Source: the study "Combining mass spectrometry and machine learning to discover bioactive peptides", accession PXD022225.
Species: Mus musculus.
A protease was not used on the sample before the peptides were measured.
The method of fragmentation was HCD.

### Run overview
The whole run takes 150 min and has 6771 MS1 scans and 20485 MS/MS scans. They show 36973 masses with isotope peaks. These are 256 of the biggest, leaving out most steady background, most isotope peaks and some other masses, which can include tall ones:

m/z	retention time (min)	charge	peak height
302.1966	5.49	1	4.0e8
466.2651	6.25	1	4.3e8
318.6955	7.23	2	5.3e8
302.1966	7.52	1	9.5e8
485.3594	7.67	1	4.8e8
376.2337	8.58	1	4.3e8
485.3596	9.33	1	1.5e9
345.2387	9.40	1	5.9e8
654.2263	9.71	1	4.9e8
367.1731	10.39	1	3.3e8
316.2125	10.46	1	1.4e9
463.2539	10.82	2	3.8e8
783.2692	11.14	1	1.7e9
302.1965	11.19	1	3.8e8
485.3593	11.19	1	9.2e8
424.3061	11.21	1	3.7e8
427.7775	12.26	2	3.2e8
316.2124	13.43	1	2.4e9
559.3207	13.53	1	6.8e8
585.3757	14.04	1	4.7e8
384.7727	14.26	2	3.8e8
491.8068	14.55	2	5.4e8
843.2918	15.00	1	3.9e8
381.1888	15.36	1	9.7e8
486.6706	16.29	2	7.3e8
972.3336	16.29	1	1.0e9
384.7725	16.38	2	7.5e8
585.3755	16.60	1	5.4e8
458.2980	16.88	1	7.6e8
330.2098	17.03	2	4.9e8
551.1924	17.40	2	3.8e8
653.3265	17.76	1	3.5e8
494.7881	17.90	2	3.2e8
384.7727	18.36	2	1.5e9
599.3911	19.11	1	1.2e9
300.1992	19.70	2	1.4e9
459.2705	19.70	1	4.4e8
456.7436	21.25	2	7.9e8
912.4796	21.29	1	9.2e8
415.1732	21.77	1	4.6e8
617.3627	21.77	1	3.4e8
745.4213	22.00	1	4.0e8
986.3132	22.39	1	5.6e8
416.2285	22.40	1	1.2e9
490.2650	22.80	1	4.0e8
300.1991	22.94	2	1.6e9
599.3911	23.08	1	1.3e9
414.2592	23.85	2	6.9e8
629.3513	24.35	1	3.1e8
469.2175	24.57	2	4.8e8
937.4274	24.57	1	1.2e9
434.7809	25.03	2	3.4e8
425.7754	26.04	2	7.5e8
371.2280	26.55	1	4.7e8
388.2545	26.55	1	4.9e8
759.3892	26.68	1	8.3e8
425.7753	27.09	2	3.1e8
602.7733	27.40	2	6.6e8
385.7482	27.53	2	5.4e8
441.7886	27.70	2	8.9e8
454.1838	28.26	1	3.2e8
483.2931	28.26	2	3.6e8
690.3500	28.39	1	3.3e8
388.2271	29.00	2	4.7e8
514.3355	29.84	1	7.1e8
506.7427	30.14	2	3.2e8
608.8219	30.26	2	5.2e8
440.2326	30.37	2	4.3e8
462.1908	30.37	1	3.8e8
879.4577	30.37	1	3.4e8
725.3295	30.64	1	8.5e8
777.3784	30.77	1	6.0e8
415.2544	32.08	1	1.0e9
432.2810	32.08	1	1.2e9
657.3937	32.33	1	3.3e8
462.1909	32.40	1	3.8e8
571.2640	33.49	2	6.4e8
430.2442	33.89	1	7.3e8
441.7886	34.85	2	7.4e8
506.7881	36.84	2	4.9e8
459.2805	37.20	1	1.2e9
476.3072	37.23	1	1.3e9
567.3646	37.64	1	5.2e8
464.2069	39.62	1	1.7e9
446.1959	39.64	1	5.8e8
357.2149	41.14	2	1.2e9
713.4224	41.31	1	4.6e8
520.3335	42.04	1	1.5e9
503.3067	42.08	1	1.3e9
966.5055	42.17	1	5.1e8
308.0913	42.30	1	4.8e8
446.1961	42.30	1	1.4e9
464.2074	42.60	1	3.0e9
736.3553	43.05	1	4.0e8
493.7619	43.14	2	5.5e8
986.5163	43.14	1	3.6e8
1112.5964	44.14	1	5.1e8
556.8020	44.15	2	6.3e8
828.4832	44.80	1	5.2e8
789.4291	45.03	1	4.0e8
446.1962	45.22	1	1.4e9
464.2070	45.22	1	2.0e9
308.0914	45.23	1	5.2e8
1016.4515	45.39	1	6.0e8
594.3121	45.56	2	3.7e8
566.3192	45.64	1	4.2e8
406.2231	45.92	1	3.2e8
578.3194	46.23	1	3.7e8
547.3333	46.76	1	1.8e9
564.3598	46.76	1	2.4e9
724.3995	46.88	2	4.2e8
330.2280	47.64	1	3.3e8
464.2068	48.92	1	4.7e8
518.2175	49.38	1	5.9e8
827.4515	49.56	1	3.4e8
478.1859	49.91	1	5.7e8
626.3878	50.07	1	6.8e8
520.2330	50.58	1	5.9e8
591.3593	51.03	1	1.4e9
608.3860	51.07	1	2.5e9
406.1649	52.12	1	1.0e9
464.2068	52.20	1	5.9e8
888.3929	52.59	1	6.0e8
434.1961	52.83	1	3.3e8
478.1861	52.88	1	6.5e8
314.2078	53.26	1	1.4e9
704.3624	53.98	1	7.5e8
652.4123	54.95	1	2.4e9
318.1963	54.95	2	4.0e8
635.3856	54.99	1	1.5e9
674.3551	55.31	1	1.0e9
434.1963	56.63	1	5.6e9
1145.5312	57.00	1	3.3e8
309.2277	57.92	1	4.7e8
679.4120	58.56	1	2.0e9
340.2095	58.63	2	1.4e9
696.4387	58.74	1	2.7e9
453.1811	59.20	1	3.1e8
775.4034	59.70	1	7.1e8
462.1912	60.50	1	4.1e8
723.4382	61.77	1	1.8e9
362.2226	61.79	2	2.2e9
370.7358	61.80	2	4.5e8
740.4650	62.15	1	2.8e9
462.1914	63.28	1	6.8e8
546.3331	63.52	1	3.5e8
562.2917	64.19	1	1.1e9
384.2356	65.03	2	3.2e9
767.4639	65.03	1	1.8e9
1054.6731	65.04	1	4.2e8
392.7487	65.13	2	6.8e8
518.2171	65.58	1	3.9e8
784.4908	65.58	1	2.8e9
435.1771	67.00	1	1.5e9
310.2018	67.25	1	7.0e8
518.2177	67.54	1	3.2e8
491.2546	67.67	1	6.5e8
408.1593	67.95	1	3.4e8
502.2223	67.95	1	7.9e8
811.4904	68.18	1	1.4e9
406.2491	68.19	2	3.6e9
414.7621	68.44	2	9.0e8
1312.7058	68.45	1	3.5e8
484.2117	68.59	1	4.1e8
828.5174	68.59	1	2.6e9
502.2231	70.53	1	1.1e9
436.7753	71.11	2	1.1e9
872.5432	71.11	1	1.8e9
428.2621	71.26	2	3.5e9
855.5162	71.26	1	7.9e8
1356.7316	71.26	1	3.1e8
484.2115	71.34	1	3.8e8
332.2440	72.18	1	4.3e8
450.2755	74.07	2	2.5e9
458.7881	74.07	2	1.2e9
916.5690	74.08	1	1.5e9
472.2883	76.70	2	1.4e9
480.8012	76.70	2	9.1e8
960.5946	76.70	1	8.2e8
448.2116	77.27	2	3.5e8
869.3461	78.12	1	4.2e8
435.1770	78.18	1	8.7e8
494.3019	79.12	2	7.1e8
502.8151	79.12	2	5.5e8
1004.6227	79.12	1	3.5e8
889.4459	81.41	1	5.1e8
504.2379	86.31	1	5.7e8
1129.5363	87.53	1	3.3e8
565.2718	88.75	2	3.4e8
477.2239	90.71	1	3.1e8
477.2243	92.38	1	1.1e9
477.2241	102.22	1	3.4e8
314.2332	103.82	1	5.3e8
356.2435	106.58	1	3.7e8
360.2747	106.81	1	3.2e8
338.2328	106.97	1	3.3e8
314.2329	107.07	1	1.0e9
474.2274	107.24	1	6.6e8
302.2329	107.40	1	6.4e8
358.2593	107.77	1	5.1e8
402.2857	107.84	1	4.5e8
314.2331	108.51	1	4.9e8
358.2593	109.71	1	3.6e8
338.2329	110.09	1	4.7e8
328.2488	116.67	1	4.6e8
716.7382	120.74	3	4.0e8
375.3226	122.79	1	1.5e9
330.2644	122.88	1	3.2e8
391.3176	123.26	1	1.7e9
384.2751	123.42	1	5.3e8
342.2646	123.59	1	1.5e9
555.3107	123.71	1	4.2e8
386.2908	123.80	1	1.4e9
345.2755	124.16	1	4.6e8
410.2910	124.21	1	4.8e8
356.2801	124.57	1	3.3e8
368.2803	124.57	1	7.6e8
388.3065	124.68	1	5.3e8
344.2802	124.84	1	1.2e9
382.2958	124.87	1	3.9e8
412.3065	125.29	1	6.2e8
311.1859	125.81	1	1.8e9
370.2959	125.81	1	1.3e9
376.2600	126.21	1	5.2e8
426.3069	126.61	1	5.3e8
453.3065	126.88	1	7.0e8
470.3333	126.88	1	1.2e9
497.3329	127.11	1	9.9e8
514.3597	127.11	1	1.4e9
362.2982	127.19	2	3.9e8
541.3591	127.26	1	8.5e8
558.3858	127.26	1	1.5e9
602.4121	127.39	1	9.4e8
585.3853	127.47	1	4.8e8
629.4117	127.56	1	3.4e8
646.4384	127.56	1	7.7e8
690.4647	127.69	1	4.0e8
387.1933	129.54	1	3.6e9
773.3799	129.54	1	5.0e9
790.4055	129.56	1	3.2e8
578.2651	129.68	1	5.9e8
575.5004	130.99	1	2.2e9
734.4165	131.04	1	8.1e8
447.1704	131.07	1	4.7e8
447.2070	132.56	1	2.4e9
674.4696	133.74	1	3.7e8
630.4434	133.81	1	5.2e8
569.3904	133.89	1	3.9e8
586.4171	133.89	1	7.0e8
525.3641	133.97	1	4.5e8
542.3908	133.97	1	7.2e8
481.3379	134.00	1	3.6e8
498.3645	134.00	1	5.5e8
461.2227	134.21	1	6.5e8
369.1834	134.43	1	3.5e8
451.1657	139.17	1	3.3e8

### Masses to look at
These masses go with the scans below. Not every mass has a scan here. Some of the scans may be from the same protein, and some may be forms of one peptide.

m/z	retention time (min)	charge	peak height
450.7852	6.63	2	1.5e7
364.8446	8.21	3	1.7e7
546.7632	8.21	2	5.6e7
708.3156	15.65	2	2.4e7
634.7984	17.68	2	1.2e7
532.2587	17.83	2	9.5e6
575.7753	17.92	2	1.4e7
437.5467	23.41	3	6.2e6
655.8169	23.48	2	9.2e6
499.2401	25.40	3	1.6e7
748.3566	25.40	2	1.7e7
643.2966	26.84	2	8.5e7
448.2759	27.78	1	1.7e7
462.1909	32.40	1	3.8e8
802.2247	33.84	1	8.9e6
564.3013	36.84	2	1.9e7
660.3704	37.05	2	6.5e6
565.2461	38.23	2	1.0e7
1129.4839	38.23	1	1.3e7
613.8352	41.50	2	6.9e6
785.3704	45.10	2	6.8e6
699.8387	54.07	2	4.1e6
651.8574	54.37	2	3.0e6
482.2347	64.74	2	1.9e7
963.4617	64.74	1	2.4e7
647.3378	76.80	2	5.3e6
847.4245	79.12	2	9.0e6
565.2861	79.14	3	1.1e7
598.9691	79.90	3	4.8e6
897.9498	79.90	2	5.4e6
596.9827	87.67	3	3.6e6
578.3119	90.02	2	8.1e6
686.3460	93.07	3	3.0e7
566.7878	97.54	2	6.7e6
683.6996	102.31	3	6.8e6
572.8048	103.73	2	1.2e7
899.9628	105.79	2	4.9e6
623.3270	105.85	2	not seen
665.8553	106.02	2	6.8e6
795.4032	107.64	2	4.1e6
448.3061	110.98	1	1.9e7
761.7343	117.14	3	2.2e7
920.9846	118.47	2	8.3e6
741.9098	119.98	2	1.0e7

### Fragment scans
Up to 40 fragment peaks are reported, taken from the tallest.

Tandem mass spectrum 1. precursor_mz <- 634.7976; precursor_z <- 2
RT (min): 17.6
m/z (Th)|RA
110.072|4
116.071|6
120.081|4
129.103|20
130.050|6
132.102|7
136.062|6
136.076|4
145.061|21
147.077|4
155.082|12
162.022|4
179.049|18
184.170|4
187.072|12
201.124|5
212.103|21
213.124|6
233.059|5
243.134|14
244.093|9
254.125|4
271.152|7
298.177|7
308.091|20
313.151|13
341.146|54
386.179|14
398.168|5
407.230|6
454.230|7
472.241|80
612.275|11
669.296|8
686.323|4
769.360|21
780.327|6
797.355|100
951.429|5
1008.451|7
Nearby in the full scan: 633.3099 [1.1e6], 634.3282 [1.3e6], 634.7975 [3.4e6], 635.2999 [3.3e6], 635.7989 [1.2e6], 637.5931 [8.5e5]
Peptide: NRDPEGQPGGEL
Confidence: 0.99
From: Cathepsin D (Ctsd, P18242)
Explained peaks:
b7 797.355
y5 472.241
internal PGGE 341.146
internal PGG 212.103
a7 769.360
y2-H2O 243.134
b3 386.179
internal EG 187.072
internal PG 155.082
b5 612.275
internal GGE 244.093
b6 669.296
b10 1008.451
y5-H2O 454.230
y1 132.102
b2 271.152
b7-NH3 780.327
b9 951.429
b2-NH3 254.125

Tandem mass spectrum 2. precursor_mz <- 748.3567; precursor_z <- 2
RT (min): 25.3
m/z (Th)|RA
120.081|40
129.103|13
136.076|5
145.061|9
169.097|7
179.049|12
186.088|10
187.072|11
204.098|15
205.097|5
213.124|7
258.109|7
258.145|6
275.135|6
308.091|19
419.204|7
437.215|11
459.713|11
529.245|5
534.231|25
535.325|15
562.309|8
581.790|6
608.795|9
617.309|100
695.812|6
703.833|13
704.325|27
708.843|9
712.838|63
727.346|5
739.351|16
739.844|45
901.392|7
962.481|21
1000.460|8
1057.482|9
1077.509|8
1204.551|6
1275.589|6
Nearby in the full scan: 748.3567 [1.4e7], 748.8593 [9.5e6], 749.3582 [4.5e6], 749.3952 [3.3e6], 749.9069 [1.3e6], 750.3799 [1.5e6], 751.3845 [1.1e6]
Peptide: FDRDNNRVGFANA
Confidence: 0.99
From: Cathepsin D (Ctsd, P18242)
Explained peaks:
y11^2+ 617.309
prec-NH3^2+ 739.844
imm F 120.081
b4 534.231
y9 962.481
prec-H2O^2+ 739.351
y2 204.098
b12^2+ 703.833
y2-NH3 187.072
b7^2+ 459.713
y2-H2O 186.088
b9-NH3 1057.482
y11-NH3^2+ 608.795
b8-NH3 1000.460
y10 1077.509
b3 419.204
y3-NH3 258.109
b7-NH3 901.392
y3 275.135
b11-NH3 1275.589
b10-NH3 1204.551
internal GF 205.097
b9-NH3^2+ 529.245

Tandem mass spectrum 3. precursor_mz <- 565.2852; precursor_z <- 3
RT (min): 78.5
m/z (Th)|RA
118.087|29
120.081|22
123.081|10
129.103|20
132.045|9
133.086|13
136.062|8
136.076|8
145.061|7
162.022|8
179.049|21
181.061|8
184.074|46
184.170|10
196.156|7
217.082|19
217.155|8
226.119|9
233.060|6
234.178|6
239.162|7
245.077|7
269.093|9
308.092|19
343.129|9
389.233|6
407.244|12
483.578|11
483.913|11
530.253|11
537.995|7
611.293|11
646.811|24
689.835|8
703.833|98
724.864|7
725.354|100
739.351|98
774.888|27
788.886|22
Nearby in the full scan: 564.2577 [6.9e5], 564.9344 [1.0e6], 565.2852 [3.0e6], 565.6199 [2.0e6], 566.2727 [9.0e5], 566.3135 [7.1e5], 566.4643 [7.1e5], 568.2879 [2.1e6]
Peptide: FDRDNNRVGFANAVV
Confidence: 0.90
From: Cathepsin D (Ctsd, P18242)
Explained peaks:
b12^2+ 703.833
b13^2+ 739.351
y1 118.087
b11^2+ 646.811
b14^2+ 788.886
imm F 120.081
b10^2+ 611.293
y2 217.155

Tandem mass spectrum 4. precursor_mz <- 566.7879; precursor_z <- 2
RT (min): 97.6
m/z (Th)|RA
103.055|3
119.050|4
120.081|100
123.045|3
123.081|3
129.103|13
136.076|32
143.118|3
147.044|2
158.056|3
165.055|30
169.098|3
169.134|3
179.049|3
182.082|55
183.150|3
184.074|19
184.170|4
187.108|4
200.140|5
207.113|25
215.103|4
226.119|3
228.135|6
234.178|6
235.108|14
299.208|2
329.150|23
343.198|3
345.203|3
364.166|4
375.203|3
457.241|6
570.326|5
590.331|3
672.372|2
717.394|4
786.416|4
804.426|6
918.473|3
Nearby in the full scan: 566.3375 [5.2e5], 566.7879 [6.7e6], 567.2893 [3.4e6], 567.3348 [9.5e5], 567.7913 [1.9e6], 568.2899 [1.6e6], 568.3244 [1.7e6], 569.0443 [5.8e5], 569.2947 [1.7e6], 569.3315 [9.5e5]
Peptide: VDKNIFSFY
Confidence: 0.99
From: Cathepsin D (Ctsd, P18242)
Explained peaks:
imm F 120.081
y1 182.082
imm Y 136.076
internal FS-CO 207.113
y2 329.150
internal FS 235.108
b7 804.426
b4 457.241
internal NI 228.135
b5 570.326
internal NI-CO 200.140
a2 187.108
b7-H2O 786.416
b2 215.103
b6 717.394
internal NIF 375.203
b3 343.198
y7 918.473

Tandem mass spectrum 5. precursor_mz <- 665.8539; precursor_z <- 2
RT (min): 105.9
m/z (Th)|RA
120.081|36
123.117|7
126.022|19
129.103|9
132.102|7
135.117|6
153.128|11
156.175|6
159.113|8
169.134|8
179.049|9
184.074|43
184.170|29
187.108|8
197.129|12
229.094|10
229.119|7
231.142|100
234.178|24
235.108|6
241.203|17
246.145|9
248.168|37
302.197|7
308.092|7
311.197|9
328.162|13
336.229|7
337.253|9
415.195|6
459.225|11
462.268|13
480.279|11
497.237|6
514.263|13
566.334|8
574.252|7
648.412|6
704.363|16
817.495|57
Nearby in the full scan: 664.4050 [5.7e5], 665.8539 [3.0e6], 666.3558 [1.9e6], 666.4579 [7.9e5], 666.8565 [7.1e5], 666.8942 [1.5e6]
Peptide: SVNNVLPVFDNL
Confidence: 0.99
From: Cathepsin D (Ctsd, P18242)
Explained peaks:
imm F 120.081
y6 704.363
b5 514.263
y2 246.145
b2 187.108
a2 159.113
y1 132.102
y2-NH3 229.119
b5-NH3 497.237
b4 415.195

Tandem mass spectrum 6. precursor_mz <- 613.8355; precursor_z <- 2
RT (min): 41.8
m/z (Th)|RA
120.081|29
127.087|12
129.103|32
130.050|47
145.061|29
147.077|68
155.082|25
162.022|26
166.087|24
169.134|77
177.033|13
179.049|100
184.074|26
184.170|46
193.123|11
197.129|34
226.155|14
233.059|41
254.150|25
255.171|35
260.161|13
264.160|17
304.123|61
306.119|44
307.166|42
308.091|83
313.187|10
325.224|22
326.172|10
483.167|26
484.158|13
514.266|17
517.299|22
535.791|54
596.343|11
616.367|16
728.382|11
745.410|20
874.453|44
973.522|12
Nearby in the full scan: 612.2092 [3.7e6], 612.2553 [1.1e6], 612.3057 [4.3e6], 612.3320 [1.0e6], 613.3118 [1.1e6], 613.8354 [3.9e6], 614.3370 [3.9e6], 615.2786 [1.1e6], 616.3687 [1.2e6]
Peptide: VGPVEEVKELQ
Confidence: 0.99
From: Cathepsin D (Ctsd, P18242)
Explained peaks:
y1 147.077
y9^2+ 535.791
y1-NH3 130.050
y7 874.453
a2 129.103
b3 254.150
y4 517.299
y6 745.410
y5 616.367
a3 226.155
y2 260.161
y8 973.522
y6-NH3 728.382
internal PVE 326.172

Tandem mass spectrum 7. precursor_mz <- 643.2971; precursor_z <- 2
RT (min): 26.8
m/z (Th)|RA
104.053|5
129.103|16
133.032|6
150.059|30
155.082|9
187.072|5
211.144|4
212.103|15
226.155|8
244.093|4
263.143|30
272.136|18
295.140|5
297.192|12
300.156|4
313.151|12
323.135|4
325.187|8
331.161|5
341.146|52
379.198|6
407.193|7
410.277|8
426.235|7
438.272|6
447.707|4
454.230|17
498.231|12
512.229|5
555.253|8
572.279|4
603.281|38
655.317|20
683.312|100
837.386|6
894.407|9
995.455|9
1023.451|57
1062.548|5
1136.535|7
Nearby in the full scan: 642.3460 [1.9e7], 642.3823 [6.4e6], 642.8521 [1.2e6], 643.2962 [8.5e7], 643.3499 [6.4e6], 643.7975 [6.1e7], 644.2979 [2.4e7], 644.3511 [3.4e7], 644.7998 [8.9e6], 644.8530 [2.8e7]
Peptide: RDPEGQPGGELM
Confidence: 0.99
From: Cathepsin D (Ctsd, P18242)
Explained peaks:
b6 683.312
b10 1023.451
internal PGGE 341.146
y6 603.281
y2 263.143
y1 150.059
a6 655.317
b2 272.136
internal PGGEL 454.230
internal PGG 212.103
b4 498.231
b9 894.407
a10 995.455
internal PG 155.082
b5 555.253
b11 1136.535
b8 837.386
imm M 104.053
internal EG 187.072
b10^2+ 512.229
internal GEL 300.156
b9^2+ 447.707
internal GGE 244.093

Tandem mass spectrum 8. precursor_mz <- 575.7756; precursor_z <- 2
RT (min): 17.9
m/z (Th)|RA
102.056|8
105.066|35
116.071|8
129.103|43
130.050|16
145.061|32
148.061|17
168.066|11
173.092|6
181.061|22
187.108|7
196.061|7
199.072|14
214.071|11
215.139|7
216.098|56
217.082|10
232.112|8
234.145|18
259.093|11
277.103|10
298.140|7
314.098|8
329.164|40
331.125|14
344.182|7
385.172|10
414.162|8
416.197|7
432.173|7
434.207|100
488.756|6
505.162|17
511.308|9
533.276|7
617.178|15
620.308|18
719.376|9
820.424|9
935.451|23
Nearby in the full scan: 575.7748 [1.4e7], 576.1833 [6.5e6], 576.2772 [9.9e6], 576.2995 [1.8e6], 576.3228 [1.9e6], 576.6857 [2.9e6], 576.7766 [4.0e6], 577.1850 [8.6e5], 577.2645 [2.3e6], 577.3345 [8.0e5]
Peptide: SQDTVSVPCKS
Confidence: 0.99
From: Cathepsin D (Ctsd, P18242)
Explained peaks:
y4 434.207
b2 216.098
internal PCK 329.164
y9 935.451
y2 234.145
y6 620.308
b2-NH3 199.072
b3 331.125
internal DT 217.082
y7 719.376
y8 820.424
b3-NH3 314.098
internal CK 232.112
b4-H2O 414.162
y5 533.276
b4 432.173
internal VS 187.108
y4-H2O 416.197

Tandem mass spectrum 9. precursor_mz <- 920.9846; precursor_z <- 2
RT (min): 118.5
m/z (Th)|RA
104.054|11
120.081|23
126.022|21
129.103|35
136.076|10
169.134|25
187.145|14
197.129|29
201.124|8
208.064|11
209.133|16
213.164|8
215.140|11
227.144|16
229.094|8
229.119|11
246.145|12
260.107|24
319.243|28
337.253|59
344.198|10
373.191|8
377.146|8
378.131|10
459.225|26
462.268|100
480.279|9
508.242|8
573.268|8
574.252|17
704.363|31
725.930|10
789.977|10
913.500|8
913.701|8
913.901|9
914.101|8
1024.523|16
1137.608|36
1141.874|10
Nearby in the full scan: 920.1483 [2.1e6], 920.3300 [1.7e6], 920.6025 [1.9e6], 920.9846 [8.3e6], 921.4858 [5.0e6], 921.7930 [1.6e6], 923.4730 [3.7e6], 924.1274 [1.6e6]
Compared with scan 5, this peptide measures about 510.26 Da heavier. Recurring here: that scan's y2 and y6. Moved by the same mass: that scan's b5 to 1024.523 (b9 here).
Peptide: YPHISVNNVLPVFDNL
Confidence: 0.90
From: Cathepsin D (Ctsd, P18242)
Explained peaks:
b10 1137.608
y6 704.363
internal PVFD 459.225
imm F 120.081
b9 1024.523
y2 246.145
y2-NH3 229.119
internal PVF 344.198
imm Y 136.076
y4 508.242
internal FDN 377.146
internal PVFDN 573.268

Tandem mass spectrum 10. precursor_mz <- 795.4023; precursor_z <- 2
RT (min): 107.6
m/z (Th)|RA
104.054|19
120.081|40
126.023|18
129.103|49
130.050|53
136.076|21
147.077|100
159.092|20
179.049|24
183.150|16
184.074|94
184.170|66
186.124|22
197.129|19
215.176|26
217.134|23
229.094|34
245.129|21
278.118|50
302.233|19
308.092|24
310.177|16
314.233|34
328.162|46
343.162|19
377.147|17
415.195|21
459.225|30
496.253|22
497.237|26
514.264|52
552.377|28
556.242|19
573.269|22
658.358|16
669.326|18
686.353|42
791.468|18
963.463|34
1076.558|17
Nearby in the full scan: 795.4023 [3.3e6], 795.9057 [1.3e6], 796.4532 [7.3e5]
Against scan 5, this peptide measures about 259.10 Da heavier. Shared peaks include that scan's b4 and b5. Moved by the same mass: that scan's y6 to 963.463 (y8 here).
Peptide: SVNNVLPVFDNLMQ
Confidence: 0.90
From: Cathepsin D (Ctsd, P18242)
Explained peaks:
y1 147.077
y1-NH3 130.050
b5 514.264
y2 278.118
internal VNN 328.162
internal PVFDNL 686.353
imm F 120.081
y8 963.463
internal PVFD 459.225
b5-NH3 497.237
internal PVFDN 573.269
b5-H2O 496.253
b4 415.195
imm M 104.054
internal DNL 343.162
internal FDN 377.147

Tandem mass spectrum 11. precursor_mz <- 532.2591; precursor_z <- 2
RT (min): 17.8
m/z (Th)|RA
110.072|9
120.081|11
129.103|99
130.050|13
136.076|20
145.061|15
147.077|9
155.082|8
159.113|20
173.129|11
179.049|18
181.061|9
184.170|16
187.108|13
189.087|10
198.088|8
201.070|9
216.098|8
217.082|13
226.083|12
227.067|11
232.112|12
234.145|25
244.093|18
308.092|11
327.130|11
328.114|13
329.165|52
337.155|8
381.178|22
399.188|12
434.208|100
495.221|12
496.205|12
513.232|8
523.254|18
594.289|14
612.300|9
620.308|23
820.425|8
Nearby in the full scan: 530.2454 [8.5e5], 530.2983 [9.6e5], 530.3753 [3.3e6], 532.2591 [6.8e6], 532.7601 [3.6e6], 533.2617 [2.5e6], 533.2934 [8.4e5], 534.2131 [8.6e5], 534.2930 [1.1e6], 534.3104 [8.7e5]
Compared with scan 8, the neutral mass is about 87.03 Da lighter. Recurring here: that scan's y2, y4, y6 and y8. Moved by the same mass: that scan's b3 to 244.093 (b2 here).
Peptide: QDTVSVPCKS
Confidence: 0.99
From: Cathepsin D (Ctsd, P18242)
Explained peaks:
y4 434.208
internal PCK 329.165
y2 234.145
y6 620.308
prec-H2O^2+ 523.254
b2 244.093
b3-NH3 328.114
b2-H2O 226.083
b3-H2O 327.130
b2-NH3 227.067
b6-H2O 612.300
b5-H2O 513.232
a2 216.098
y3 337.155
y8 820.425

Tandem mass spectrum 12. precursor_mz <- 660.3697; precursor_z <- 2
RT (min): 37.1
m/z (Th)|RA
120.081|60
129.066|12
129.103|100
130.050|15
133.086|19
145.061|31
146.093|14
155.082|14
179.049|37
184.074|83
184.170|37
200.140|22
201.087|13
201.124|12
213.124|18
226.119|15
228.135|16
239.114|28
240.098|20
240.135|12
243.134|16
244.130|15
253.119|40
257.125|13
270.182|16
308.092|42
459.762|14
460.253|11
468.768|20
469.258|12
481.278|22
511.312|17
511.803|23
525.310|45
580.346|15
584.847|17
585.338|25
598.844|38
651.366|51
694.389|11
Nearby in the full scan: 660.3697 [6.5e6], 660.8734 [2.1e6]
Peptide: QQKLVDKNIFS
Confidence: 0.60
From: Cathepsin D (Ctsd, P18242), if the peptide is right
Explained peaks:
imm F 120.081
prec-H2O^2+ 651.366
b9-H2O^2+ 525.310
y2 253.119
b10-H2O^2+ 598.844
b2-H2O 239.114
b4-NH3 481.278
b8-H2O^2+ 468.768
b2-NH3 240.098
b5-NH3 580.346
b2 257.125
b8-NH3^2+ 469.258
b6-H2O 694.389

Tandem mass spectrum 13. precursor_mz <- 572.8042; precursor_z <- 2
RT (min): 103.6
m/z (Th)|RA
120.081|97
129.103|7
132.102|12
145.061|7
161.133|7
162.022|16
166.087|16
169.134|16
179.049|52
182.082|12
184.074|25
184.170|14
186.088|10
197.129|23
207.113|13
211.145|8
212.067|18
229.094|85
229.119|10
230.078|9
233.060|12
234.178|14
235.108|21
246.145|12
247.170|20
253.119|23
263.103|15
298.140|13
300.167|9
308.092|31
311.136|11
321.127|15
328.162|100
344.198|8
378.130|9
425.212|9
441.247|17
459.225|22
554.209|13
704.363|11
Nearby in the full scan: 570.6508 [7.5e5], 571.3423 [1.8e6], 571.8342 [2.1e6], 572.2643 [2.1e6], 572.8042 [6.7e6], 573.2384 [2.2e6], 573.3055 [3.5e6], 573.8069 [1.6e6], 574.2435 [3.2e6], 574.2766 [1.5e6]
Compared with scan 5, this peptide measures about 186.10 Da lighter. Recurring here: that scan's y1, y2 and y6. Moved by the same mass: scan 5's b4 to 229.094 (b2 here), b5 to 328.162 (b3 here).
Peptide: NNVLPVFDNL
Confidence: 0.99
From: Cathepsin D (Ctsd, P18242)
Explained peaks:
b3 328.162
imm F 120.081
b2 229.094
internal PV 197.129
internal PVFD 459.225
internal FD-CO 235.108
b2-NH3 212.067
b4 441.247
internal PV-CO 169.134
internal FD 263.103
y2 246.145
y1 132.102
y6 704.363
b3-NH3 311.136
y2-NH3 229.119
a3 300.167
internal DN 230.078
internal LP 211.145
internal PVF 344.198

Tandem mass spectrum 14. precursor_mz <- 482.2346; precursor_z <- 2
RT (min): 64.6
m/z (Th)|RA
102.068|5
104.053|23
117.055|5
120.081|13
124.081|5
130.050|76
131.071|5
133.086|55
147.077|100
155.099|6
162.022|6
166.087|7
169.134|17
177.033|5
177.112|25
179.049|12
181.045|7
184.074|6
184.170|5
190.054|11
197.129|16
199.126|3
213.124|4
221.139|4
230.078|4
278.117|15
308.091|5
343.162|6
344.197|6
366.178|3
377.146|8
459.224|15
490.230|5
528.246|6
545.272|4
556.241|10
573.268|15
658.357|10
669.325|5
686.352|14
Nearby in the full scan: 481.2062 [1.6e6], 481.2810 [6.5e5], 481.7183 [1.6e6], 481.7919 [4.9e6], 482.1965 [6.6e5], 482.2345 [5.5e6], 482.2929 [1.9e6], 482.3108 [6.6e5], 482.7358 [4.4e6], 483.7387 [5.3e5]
Peptide: PVFDNLMQ
Confidence: 0.99
From: Cathepsin D (Ctsd, P18242)
Explained peaks:
y1 147.077
y1-NH3 130.050
imm M 104.053
a2 169.134
b2 197.129
y2 278.117
b5 573.268
b4 459.224
b6 686.352
imm F 120.081
a6 658.357
b5-NH3 556.241
internal FDN 377.146
b3 344.197
internal DNL 343.162
b6-NH3 669.325
internal FDNL 490.230
internal DN 230.078
a5 545.272

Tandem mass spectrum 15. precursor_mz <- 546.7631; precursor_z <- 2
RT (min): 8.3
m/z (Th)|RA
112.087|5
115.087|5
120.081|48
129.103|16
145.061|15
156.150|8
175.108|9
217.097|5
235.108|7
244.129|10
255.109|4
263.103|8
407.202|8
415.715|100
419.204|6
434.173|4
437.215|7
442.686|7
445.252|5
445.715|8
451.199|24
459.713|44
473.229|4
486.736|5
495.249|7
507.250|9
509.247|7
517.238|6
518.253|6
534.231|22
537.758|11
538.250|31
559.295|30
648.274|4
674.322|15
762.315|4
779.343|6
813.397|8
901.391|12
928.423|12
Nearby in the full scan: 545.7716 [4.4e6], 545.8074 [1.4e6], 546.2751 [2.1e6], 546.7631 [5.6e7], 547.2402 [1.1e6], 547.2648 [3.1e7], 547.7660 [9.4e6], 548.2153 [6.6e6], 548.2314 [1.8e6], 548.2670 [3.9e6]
Against scan 2, the neutral mass is about 403.19 Da lighter. Shared peaks include scan 2's b3, b4 and b7^2+. Shifted by that mass, divided by the ion's charge: scan 2's y9 to 559.295 (y5 here), y10 to 674.322 (y6 here), y11^2+ to 415.715 (y7^2+ here).
Peptide: FDRDNNRVG
Confidence: 0.99
From: Cathepsin D (Ctsd, P18242)
Explained peaks:
y7^2+ 415.715
imm F 120.081
b7^2+ 459.713
prec-NH3^2+ 538.250
y5 559.295
b7-NH3^2+ 451.199
b4 534.231
y6 674.322
b7-NH3 901.391
y8-NH3 928.423
prec-H2O^2+ 537.758
y2 175.108
y7-NH3 813.397
y7-NH3^2+ 407.202
b2 263.103
a2 235.108
b8^2+ 509.247
b3 419.204
y4 445.252
imm R-NH3 112.087
b5 648.274
b6 762.315
y8^2+ 473.229

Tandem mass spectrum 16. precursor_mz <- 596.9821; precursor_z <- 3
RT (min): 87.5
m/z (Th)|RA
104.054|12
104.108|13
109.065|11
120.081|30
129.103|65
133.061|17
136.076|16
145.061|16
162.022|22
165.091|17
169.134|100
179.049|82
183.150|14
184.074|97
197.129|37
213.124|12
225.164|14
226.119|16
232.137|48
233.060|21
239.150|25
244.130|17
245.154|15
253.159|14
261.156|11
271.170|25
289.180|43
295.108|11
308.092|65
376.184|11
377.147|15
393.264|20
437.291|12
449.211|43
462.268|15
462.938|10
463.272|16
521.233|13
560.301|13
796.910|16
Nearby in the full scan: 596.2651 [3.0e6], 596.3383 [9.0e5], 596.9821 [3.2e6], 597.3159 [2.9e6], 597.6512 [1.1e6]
Peptide: PVFDNLMQQKLVDKN
Confidence: 0.90
From: Cathepsin D (Ctsd, P18242)
Explained peaks:
a2 169.134
b2 197.129
imm F 120.081
y2-NH3 244.130
y1 133.061
y13^2+ 796.910
internal FDN 377.147
imm M 104.054
y3 376.184
y2 261.156

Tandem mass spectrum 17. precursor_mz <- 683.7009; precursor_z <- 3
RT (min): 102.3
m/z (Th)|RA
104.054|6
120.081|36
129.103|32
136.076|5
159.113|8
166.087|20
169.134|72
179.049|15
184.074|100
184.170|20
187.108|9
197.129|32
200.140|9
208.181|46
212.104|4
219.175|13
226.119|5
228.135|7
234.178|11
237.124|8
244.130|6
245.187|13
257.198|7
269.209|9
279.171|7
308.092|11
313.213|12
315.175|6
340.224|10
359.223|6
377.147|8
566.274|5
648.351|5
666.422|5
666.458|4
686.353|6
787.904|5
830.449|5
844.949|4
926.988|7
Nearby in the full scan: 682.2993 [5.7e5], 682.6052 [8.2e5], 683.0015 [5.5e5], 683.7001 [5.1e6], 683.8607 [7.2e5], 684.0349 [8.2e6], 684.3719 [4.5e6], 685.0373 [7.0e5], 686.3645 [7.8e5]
Peptide: PVFDNLMQQKLVDKNIF
Confidence: 0.90
From: Cathepsin D (Ctsd, P18242)
Explained peaks:
a2 169.134
imm F 120.081
b2 197.129
y1 166.087
internal FDN 377.147
y15^2+ 926.988
y2 279.171
b6 686.353
imm M 104.054

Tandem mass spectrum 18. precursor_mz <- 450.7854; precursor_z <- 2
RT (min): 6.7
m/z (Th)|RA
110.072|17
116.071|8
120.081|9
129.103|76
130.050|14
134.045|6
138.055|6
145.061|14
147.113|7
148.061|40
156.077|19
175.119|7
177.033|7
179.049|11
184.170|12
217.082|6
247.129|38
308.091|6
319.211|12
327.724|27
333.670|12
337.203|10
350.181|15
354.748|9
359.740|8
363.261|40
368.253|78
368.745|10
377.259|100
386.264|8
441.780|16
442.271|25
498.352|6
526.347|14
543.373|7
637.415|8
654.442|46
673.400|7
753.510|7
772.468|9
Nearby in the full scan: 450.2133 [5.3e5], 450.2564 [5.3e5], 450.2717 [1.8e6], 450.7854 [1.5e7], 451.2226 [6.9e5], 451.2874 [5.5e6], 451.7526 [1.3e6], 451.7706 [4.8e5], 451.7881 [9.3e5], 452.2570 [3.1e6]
Peptide: KARGIKVE
Confidence: 0.99
From: Cathepsin D (Ctsd, P18242)
Explained peaks:
b7^2+ 377.259
b7-H2O^2+ 368.253
b6 654.442
y1 148.061
y2 247.129
b6^2+ 327.724
prec-NH3^2+ 442.271
prec-H2O^2+ 441.780
y1-H2O 130.050
b5 526.347
b6-NH3^2+ 319.211
b7-NH3^2+ 368.745
y7 772.468
b6-NH3 637.415
b7 753.510
a5 498.352

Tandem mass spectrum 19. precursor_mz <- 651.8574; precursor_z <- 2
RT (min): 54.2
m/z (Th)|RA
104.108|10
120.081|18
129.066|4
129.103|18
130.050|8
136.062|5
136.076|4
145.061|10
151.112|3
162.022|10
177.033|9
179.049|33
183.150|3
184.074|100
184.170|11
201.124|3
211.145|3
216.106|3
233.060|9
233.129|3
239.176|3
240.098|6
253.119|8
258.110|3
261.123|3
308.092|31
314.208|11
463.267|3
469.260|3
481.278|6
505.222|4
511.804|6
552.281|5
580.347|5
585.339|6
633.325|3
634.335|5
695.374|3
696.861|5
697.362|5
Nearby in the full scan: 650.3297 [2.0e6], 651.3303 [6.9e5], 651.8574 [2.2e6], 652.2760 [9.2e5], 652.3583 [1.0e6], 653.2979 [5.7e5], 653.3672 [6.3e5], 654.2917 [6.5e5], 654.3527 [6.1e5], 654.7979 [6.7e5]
Peptide: [Gln->pyro-Glu]-QQKLVDKNIFS
Confidence: 0.90
From: Cathepsin D (Ctsd, P18242)
Explained peaks:
imm F 120.081
y2 253.119
b2 240.098
b4 481.278
b5 580.347
b8^2+ 469.260
b4-H2O 463.267
b6 695.374

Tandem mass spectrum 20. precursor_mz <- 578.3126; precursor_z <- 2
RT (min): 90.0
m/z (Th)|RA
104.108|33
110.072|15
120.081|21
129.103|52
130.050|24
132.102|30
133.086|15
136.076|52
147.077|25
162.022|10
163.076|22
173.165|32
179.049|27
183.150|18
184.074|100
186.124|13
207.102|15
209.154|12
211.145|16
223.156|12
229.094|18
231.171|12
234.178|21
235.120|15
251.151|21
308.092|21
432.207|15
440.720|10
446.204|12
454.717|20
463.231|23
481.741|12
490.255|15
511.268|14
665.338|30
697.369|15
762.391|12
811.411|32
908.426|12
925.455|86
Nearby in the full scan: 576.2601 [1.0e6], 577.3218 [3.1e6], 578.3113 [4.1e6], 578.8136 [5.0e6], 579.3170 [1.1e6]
Peptide: YPHISVNNVL
Confidence: 0.99
From: Cathepsin D (Ctsd, P18242)
Explained peaks:
b8 925.455
imm Y 136.076
b7 811.411
y1 132.102
b8^2+ 463.231
b8-NH3^2+ 454.717
imm H 110.072
b6 697.369
b4 511.268
y2 231.171
b8-NH3 908.426

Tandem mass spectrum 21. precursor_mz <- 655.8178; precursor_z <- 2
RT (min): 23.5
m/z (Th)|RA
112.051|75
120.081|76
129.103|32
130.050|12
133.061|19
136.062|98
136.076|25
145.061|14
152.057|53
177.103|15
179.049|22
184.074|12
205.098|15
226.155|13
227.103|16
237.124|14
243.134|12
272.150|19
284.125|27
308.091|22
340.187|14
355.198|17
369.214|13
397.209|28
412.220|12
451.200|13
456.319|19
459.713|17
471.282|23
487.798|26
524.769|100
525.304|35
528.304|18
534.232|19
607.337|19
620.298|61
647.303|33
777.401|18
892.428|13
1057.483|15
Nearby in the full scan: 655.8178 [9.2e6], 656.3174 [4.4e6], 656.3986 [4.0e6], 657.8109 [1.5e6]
Compared with scan 2, this peptide measures about 185.08 Da lighter. Shared peaks include scan 2's b4 and b7^2+. Moved by the same mass, divided by the ion's charge: scan 2's y9 to 777.401 (y7 here), y10 to 892.428 (y8 here), y11^2+ to 524.769 (y9^2+ here).
Peptide: FDRDNNRVGFA
Confidence: 0.99
From: Cathepsin D (Ctsd, P18242)
Explained peaks:
y9^2+ 524.769
imm F 120.081
prec-NH3^2+ 647.303
b4 534.232
y7 777.401
b7^2+ 459.713
b9-NH3 1057.483
y2 237.124
y8 892.428
b7-NH3^2+ 451.200

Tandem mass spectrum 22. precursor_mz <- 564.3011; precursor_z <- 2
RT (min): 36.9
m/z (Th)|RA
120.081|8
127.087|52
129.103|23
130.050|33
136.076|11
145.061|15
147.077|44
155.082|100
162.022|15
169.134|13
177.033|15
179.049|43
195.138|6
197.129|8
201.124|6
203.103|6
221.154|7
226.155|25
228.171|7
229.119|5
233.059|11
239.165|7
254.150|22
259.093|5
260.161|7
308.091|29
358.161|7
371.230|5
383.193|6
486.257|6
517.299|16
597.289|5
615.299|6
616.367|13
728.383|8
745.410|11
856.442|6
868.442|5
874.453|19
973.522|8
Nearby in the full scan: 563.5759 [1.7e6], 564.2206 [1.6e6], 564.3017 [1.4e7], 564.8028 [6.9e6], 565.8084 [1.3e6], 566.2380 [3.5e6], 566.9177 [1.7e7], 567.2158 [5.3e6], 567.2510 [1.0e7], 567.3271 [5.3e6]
Compared with scan 6, the neutral mass is about 99.07 Da lighter. Recurring here: that scan's y1, y2, y4, y5, y6, y7 and y8. Shifted by that mass: scan 6's b3 to 155.082 (b2 here).
Peptide: GPVEEVKELQ
Confidence: 0.99
From: Cathepsin D (Ctsd, P18242)
Explained peaks:
b2 155.082
a2 127.087
y1 147.077
y1-NH3 130.050
a3 226.155
b3 254.150
y7 874.453
y4 517.299
internal PV-CO 169.134
y5 616.367
y6 745.410
internal PV 197.129
y6-NH3 728.383
y8 973.522
y2 260.161
internal VEE 358.161
internal VK 228.171
b4 383.193
internal VE-CO 201.124
y7-H2O 856.442
internal EEVK 486.257
b8 868.442
internal KEL 371.230
internal VE 229.119
internal EE 259.093

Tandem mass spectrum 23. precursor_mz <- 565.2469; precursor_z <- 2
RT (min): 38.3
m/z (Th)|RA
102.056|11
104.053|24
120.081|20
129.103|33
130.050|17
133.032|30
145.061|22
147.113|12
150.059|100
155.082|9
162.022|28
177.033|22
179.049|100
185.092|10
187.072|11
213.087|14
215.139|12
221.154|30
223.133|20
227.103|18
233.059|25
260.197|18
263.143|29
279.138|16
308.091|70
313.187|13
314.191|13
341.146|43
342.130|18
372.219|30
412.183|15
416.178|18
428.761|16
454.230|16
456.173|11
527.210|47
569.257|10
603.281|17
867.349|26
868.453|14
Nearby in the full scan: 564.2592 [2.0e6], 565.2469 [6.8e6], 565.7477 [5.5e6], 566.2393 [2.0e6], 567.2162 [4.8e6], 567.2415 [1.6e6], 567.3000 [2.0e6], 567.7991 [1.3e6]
Compared with scan 7, this peptide measures about 156.10 Da lighter. Recurring here: that scan's y1, y2 and y6. Shifted by that mass: that scan's b4 to 342.130 (b3 here), b6 to 527.210 (b5 here), b10 to 867.349 (b9 here).
Peptide: DPEGQPGGELM
Confidence: 0.99
From: Cathepsin D (Ctsd, P18242)
Explained peaks:
y1 150.059
b5 527.210
internal PGGE 341.146
y2 263.143
b9 867.349
imm M 104.053
b3 342.130
y6 603.281
internal PGGEL 454.230
internal PEGQ 412.183
b2 213.087
imm E 102.056
a2 185.092

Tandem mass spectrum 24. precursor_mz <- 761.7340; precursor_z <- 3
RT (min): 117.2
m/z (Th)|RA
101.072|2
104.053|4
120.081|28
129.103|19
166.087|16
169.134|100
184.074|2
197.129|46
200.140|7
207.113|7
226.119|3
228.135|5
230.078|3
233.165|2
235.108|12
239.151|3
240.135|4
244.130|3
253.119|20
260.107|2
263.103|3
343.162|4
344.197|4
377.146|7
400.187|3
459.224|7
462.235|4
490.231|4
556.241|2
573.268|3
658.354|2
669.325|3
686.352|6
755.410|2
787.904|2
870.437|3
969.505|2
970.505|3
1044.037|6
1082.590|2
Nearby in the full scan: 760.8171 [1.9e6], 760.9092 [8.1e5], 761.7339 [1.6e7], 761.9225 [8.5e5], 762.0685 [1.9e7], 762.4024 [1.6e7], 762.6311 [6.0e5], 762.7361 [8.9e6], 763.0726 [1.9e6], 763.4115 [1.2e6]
Relative to scan 17, the neutral mass is about 234.10 Da heavier. Shared peaks include scan 17's b2, b6 and y1. Shifted by that mass, divided by the ion's charge: scan 17's y15^2+ to 1044.037 (y17^2+ here).
Peptide: PVFDNLMQQKLVDKNIFSF
Confidence: 0.99
From: Cathepsin D (Ctsd, P18242)
Explained peaks:
a2 169.134
b2 197.129
imm F 120.081
y2 253.119
y1 166.087
y2-H2O 235.108
internal NL-CO 200.140
internal FDN 377.146
b4 459.224
y17^2+ 1044.037
b6 686.352
internal NL 228.135
imm M 104.053
b3 344.197
internal NIFS 462.235
internal FDNL 490.231
internal DNL 343.162
y3 400.187
internal DK 244.130
internal DN 230.078
y7 870.437
b5 573.268
internal FD 263.103
y16^2+ 970.505
b6-NH3 669.325
b5-NH3 556.241
y8 969.505
a6 658.354
imm Q 101.072
y6 755.410
y9 1082.590
internal MQ 260.107

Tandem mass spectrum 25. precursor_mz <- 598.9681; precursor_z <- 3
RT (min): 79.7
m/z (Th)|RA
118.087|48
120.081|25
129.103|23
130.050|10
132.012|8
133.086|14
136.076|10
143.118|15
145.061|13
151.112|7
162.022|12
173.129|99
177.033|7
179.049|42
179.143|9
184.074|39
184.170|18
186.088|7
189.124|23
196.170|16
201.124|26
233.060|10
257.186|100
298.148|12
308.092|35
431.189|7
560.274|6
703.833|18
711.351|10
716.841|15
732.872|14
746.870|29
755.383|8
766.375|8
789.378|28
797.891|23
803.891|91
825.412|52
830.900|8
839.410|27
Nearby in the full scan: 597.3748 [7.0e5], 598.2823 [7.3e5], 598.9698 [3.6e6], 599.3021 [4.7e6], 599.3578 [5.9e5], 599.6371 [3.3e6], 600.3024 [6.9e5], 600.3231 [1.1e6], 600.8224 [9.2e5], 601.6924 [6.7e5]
Peptide: TVFDRDNNRVGFANAV
Confidence: 0.90
From: Cathepsin D (Ctsd, P18242)
Explained peaks:
a2 173.129
b14^2+ 803.891
y1 118.087
b13^2+ 746.870
y14-NH3^2+ 789.378
b15^2+ 839.410
b2 201.124
imm F 120.081
y14^2+ 797.891
y2 189.124
b12^2+ 711.351
b15-NH3^2+ 830.900
internal AN 186.088

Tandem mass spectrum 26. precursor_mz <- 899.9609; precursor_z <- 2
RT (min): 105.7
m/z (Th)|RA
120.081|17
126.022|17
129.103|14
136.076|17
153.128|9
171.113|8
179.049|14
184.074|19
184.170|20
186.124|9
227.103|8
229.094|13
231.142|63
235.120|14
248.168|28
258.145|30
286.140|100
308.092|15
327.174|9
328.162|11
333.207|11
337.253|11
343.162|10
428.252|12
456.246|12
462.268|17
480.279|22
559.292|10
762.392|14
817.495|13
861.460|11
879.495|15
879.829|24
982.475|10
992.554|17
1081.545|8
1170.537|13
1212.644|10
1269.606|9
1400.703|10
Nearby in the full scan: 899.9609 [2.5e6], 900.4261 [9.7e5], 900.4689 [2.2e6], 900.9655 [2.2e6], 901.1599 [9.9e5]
Peptide: DGILGMGYPHISVNNVL
Confidence: 0.90
From: Cathepsin D (Ctsd, P18242)
Explained peaks:
b3 286.140
a3 258.145
y9 992.554
imm Y 136.076
b5 456.246
a5 428.252
internal VNN 328.162
y13 1400.703
y11 1212.644

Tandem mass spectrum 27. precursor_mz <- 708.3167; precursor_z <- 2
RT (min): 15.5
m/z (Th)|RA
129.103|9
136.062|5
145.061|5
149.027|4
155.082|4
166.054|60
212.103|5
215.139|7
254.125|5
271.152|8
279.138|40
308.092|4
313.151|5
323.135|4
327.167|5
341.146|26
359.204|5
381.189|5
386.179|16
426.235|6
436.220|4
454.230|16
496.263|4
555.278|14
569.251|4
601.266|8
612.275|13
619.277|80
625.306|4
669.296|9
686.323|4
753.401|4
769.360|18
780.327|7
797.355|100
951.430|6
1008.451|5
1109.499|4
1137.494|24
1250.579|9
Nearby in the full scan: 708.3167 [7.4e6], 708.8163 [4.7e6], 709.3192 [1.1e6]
Against scan 1, the neutral mass is about 147.04 Da heavier. The peaks in common include scan 1's b2, b3, b5, b6, b7, b9 and b10. Shifted by that mass: that scan's y1 to 279.138 (y2 here), y5 to 619.277 (y6 here).
Peptide: NRDPEGQPGGELM[Oxidation]
Confidence: 0.99
From: Cathepsin D (Ctsd, P18242)
Explained peaks:
b7 797.355
y6 619.277
y1 166.054
y2 279.138
internal PGGE 341.146
b11 1137.494
a7 769.360
internal PGGEL 454.230
b3 386.179
y6-CH4SO 555.278
b5 612.275
b12 1250.579
b6 669.296
y6-H2O 601.266
b2 271.152
y2-CH4SO 215.139
b7-NH3 780.327
b9 951.430
b2-NH3 254.125
internal PGG 212.103
b10 1008.451
internal PG 155.082
a11 1109.499
b11^2+ 569.251

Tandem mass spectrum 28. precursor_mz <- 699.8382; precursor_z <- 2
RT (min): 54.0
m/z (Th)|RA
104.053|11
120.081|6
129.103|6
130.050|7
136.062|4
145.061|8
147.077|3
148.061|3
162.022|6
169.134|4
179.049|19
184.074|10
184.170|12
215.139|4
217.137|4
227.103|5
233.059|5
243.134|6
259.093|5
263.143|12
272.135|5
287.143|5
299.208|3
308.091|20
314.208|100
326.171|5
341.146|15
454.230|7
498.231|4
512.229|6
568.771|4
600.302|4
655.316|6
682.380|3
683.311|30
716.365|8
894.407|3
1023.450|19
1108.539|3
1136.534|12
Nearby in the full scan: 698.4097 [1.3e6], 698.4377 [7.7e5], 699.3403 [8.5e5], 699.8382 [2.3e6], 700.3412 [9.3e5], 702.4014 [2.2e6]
Compared with scan 7, this peptide measures about 113.08 Da heavier. Recurring here: scan 7's b2, b4, b6, b9, b10, b10^2+ and b11. Shifted by that mass: scan 7's y1 to 263.143 (y2 here), y6 to 716.365 (y7 here).
Peptide: RDPEGQPGGELML
Confidence: 0.99
From: Cathepsin D (Ctsd, P18242)
Explained peaks:
b6 683.311
b10 1023.450
internal PGGE 341.146
y2 263.143
b11 1136.534
imm M 104.053
y7 716.365
internal PGGEL 454.230
b10^2+ 512.229
a6 655.316
b2 272.135
b4 498.231
b11^2+ 568.771
a11 1108.539
b9 894.407

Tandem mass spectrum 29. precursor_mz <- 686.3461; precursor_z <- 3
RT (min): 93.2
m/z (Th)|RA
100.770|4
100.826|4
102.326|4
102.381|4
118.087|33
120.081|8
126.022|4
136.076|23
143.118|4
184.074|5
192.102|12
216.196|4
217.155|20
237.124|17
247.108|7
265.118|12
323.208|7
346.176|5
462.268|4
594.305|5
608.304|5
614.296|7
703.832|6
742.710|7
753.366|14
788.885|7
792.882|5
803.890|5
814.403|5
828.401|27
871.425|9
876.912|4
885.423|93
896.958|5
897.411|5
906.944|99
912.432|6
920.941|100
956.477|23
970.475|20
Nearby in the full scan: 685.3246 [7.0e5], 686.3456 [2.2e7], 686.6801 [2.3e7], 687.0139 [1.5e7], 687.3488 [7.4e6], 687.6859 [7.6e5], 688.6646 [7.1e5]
Relative to scan 3, this peptide measures about 363.18 Da heavier. The peaks in common include that scan's y1 and y2. Moved by the same mass, divided by the ion's charge: scan 3's b10^2+ to 792.882 (b13^2+ here), b11^2+ to 828.401 (b14^2+ here), b12^2+ to 885.423 (b15^2+ here), b13^2+ to 920.941 (b16^2+ here), b14^2+ to 970.475 (b17^2+ here).
Peptide: YTVFDRDNNRVGFANAVV
Confidence: 0.90
From: Cathepsin D (Ctsd, P18242)
Explained peaks:
b16^2+ 920.941
b15^2+ 885.423
y1 118.087
b14^2+ 828.401
imm Y 136.076
y2 217.155
b17^2+ 970.475
a2 237.124
b2 265.118
imm F 120.081
b2-H2O 247.108
b16-NH3^2+ 912.432
b7 897.411
b3-H2O 346.176
y16^2+ 896.958
b13^2+ 792.882
b15-NH3^2+ 876.912

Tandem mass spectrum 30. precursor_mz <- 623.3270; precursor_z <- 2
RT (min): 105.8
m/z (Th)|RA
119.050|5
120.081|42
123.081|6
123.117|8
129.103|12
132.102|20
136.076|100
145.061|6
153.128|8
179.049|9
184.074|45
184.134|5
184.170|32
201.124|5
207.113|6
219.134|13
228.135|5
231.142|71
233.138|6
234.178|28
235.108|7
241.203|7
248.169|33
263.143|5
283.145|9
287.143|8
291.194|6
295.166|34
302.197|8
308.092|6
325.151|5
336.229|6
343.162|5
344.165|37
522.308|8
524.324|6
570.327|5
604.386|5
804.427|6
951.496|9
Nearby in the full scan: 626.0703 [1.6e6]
Against scan 4, this peptide measures about 113.08 Da heavier. Shared peaks include that scan's b5 and b7. Shifted by that mass: that scan's y1 to 295.166 (y2 here).
Peptide: VDKNIFSFYL
Confidence: 0.65
From: Cathepsin D (Ctsd, P18242), if the peptide is right
Explained peaks:
imm Y 136.076
imm F 120.081
y2 295.166
y1 132.102
b8 951.496
b7 804.427
b5 570.327

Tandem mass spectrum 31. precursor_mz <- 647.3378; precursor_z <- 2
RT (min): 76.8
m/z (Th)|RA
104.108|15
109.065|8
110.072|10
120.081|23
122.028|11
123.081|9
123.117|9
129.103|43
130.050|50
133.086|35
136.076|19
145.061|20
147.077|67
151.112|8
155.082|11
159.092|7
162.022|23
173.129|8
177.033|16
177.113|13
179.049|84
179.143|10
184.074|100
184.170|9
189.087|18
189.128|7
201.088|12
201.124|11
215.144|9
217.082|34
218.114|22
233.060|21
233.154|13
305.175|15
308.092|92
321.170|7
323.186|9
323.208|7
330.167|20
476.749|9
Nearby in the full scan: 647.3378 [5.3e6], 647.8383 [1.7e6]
Peptide: SELLKNYLDAQ
Confidence: 0.90
From: Cathepsin D (Ctsd, P18242)
Explained peaks:
y1 147.077
y1-NH3 130.050
b2 217.082
y2 218.114
b3 330.167
imm Y 136.076
a2 189.087
y2-NH3 201.088

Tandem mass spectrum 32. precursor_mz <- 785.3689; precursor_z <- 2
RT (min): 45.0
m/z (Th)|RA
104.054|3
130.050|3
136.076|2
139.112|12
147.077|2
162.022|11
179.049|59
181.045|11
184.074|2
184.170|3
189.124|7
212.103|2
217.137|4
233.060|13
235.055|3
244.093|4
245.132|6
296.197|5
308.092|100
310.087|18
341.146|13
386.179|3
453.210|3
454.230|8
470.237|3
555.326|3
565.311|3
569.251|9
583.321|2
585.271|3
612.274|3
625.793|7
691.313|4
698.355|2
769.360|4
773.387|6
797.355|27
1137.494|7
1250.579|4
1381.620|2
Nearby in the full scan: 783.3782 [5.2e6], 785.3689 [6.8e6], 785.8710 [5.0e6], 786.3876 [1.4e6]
Against scan 1, this peptide measures about 301.14 Da heavier. Shared peaks include scan 1's b3, b5 and b7. Shifted by that mass: that scan's y5 to 773.387 (y8 here).
Peptide: NRDPEGQPGGELMLG
Confidence: 0.90
From: Cathepsin D (Ctsd, P18242)
Explained peaks:
b7 797.355
internal PGGE 341.146
b11^2+ 569.251
internal PGGEL 454.230
b11 1137.494
b12^2+ 625.793
y2 189.124
y8 773.387
b12 1250.579
internal GGE 244.093
a7 769.360
b13^2+ 691.313
b3 386.179
imm M 104.054
internal PGGELM 585.271
b5 612.274
b13 1381.620
internal PGG 212.103

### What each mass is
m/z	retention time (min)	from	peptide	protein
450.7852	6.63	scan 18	KARGIKVE	Ctsd
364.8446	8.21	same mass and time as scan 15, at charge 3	FDRDNNRVG	Ctsd
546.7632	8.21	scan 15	FDRDNNRVG	Ctsd
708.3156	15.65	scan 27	NRDPEGQPGGELM[Oxidation]	Ctsd
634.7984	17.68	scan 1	NRDPEGQPGGEL	Ctsd
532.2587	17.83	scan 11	QDTVSVPCKS	Ctsd
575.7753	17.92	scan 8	SQDTVSVPCKS	Ctsd
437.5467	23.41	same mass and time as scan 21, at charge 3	FDRDNNRVGFA	Ctsd
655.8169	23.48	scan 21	FDRDNNRVGFA	Ctsd
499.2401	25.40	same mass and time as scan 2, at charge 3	FDRDNNRVGFANA	Ctsd
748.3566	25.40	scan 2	FDRDNNRVGFANA	Ctsd
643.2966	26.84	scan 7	RDPEGQPGGELM	Ctsd
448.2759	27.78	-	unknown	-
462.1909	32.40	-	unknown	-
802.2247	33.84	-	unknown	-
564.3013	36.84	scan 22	GPVEEVKELQ	Ctsd
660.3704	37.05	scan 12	QQKLVDKNIFS (uncertain)	Ctsd, if the peptide is right
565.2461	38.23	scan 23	DPEGQPGGELM	Ctsd
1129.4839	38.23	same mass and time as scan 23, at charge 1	DPEGQPGGELM	Ctsd
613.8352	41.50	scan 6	VGPVEEVKELQ	Ctsd
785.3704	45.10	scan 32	NRDPEGQPGGELMLG	Ctsd
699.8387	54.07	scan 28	RDPEGQPGGELML	Ctsd
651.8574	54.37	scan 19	[Gln->pyro-Glu]-QQKLVDKNIFS	Ctsd
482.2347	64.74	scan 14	PVFDNLMQ	Ctsd
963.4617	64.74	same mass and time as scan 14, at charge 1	PVFDNLMQ	Ctsd
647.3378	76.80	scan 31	SELLKNYLDAQ	Ctsd
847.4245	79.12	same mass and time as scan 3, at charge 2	FDRDNNRVGFANAVV	Ctsd
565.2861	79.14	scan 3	FDRDNNRVGFANAVV	Ctsd
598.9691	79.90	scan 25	TVFDRDNNRVGFANAV	Ctsd
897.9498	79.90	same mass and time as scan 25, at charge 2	TVFDRDNNRVGFANAV	Ctsd
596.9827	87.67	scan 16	PVFDNLMQQKLVDKN	Ctsd
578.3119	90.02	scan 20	YPHISVNNVL	Ctsd
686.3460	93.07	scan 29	YTVFDRDNNRVGFANAVV	Ctsd
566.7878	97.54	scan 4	VDKNIFSFY	Ctsd
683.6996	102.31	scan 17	PVFDNLMQQKLVDKNIF	Ctsd
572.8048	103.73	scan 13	NNVLPVFDNL	Ctsd
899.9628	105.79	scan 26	DGILGMGYPHISVNNVL	Ctsd
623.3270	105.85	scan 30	VDKNIFSFYL (uncertain)	Ctsd, if the peptide is right
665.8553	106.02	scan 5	SVNNVLPVFDNL	Ctsd
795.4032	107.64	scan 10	SVNNVLPVFDNLMQ	Ctsd
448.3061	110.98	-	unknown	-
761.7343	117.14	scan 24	PVFDNLMQQKLVDKNIFSF	Ctsd
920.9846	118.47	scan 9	YPHISVNNVLPVFDNL	Ctsd
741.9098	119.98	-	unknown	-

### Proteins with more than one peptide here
- Scans 1, 2, 3, 4, 5, 6, 7, 8, 9, 10, 11, 13, 14, 15, 16, 17, 18, 19, 20, 21, 22, 23, 24, 25, 26, 27, 28, 29, 31 and 32: 30 peptides of Cathepsin D (Ctsd, P18242). These scans cover residues 68-78, 152-162, 166-173, 194-230, 232-246, 300-310 and 392-409 of its 410 residues. Scans 12 and 30 may belong here too.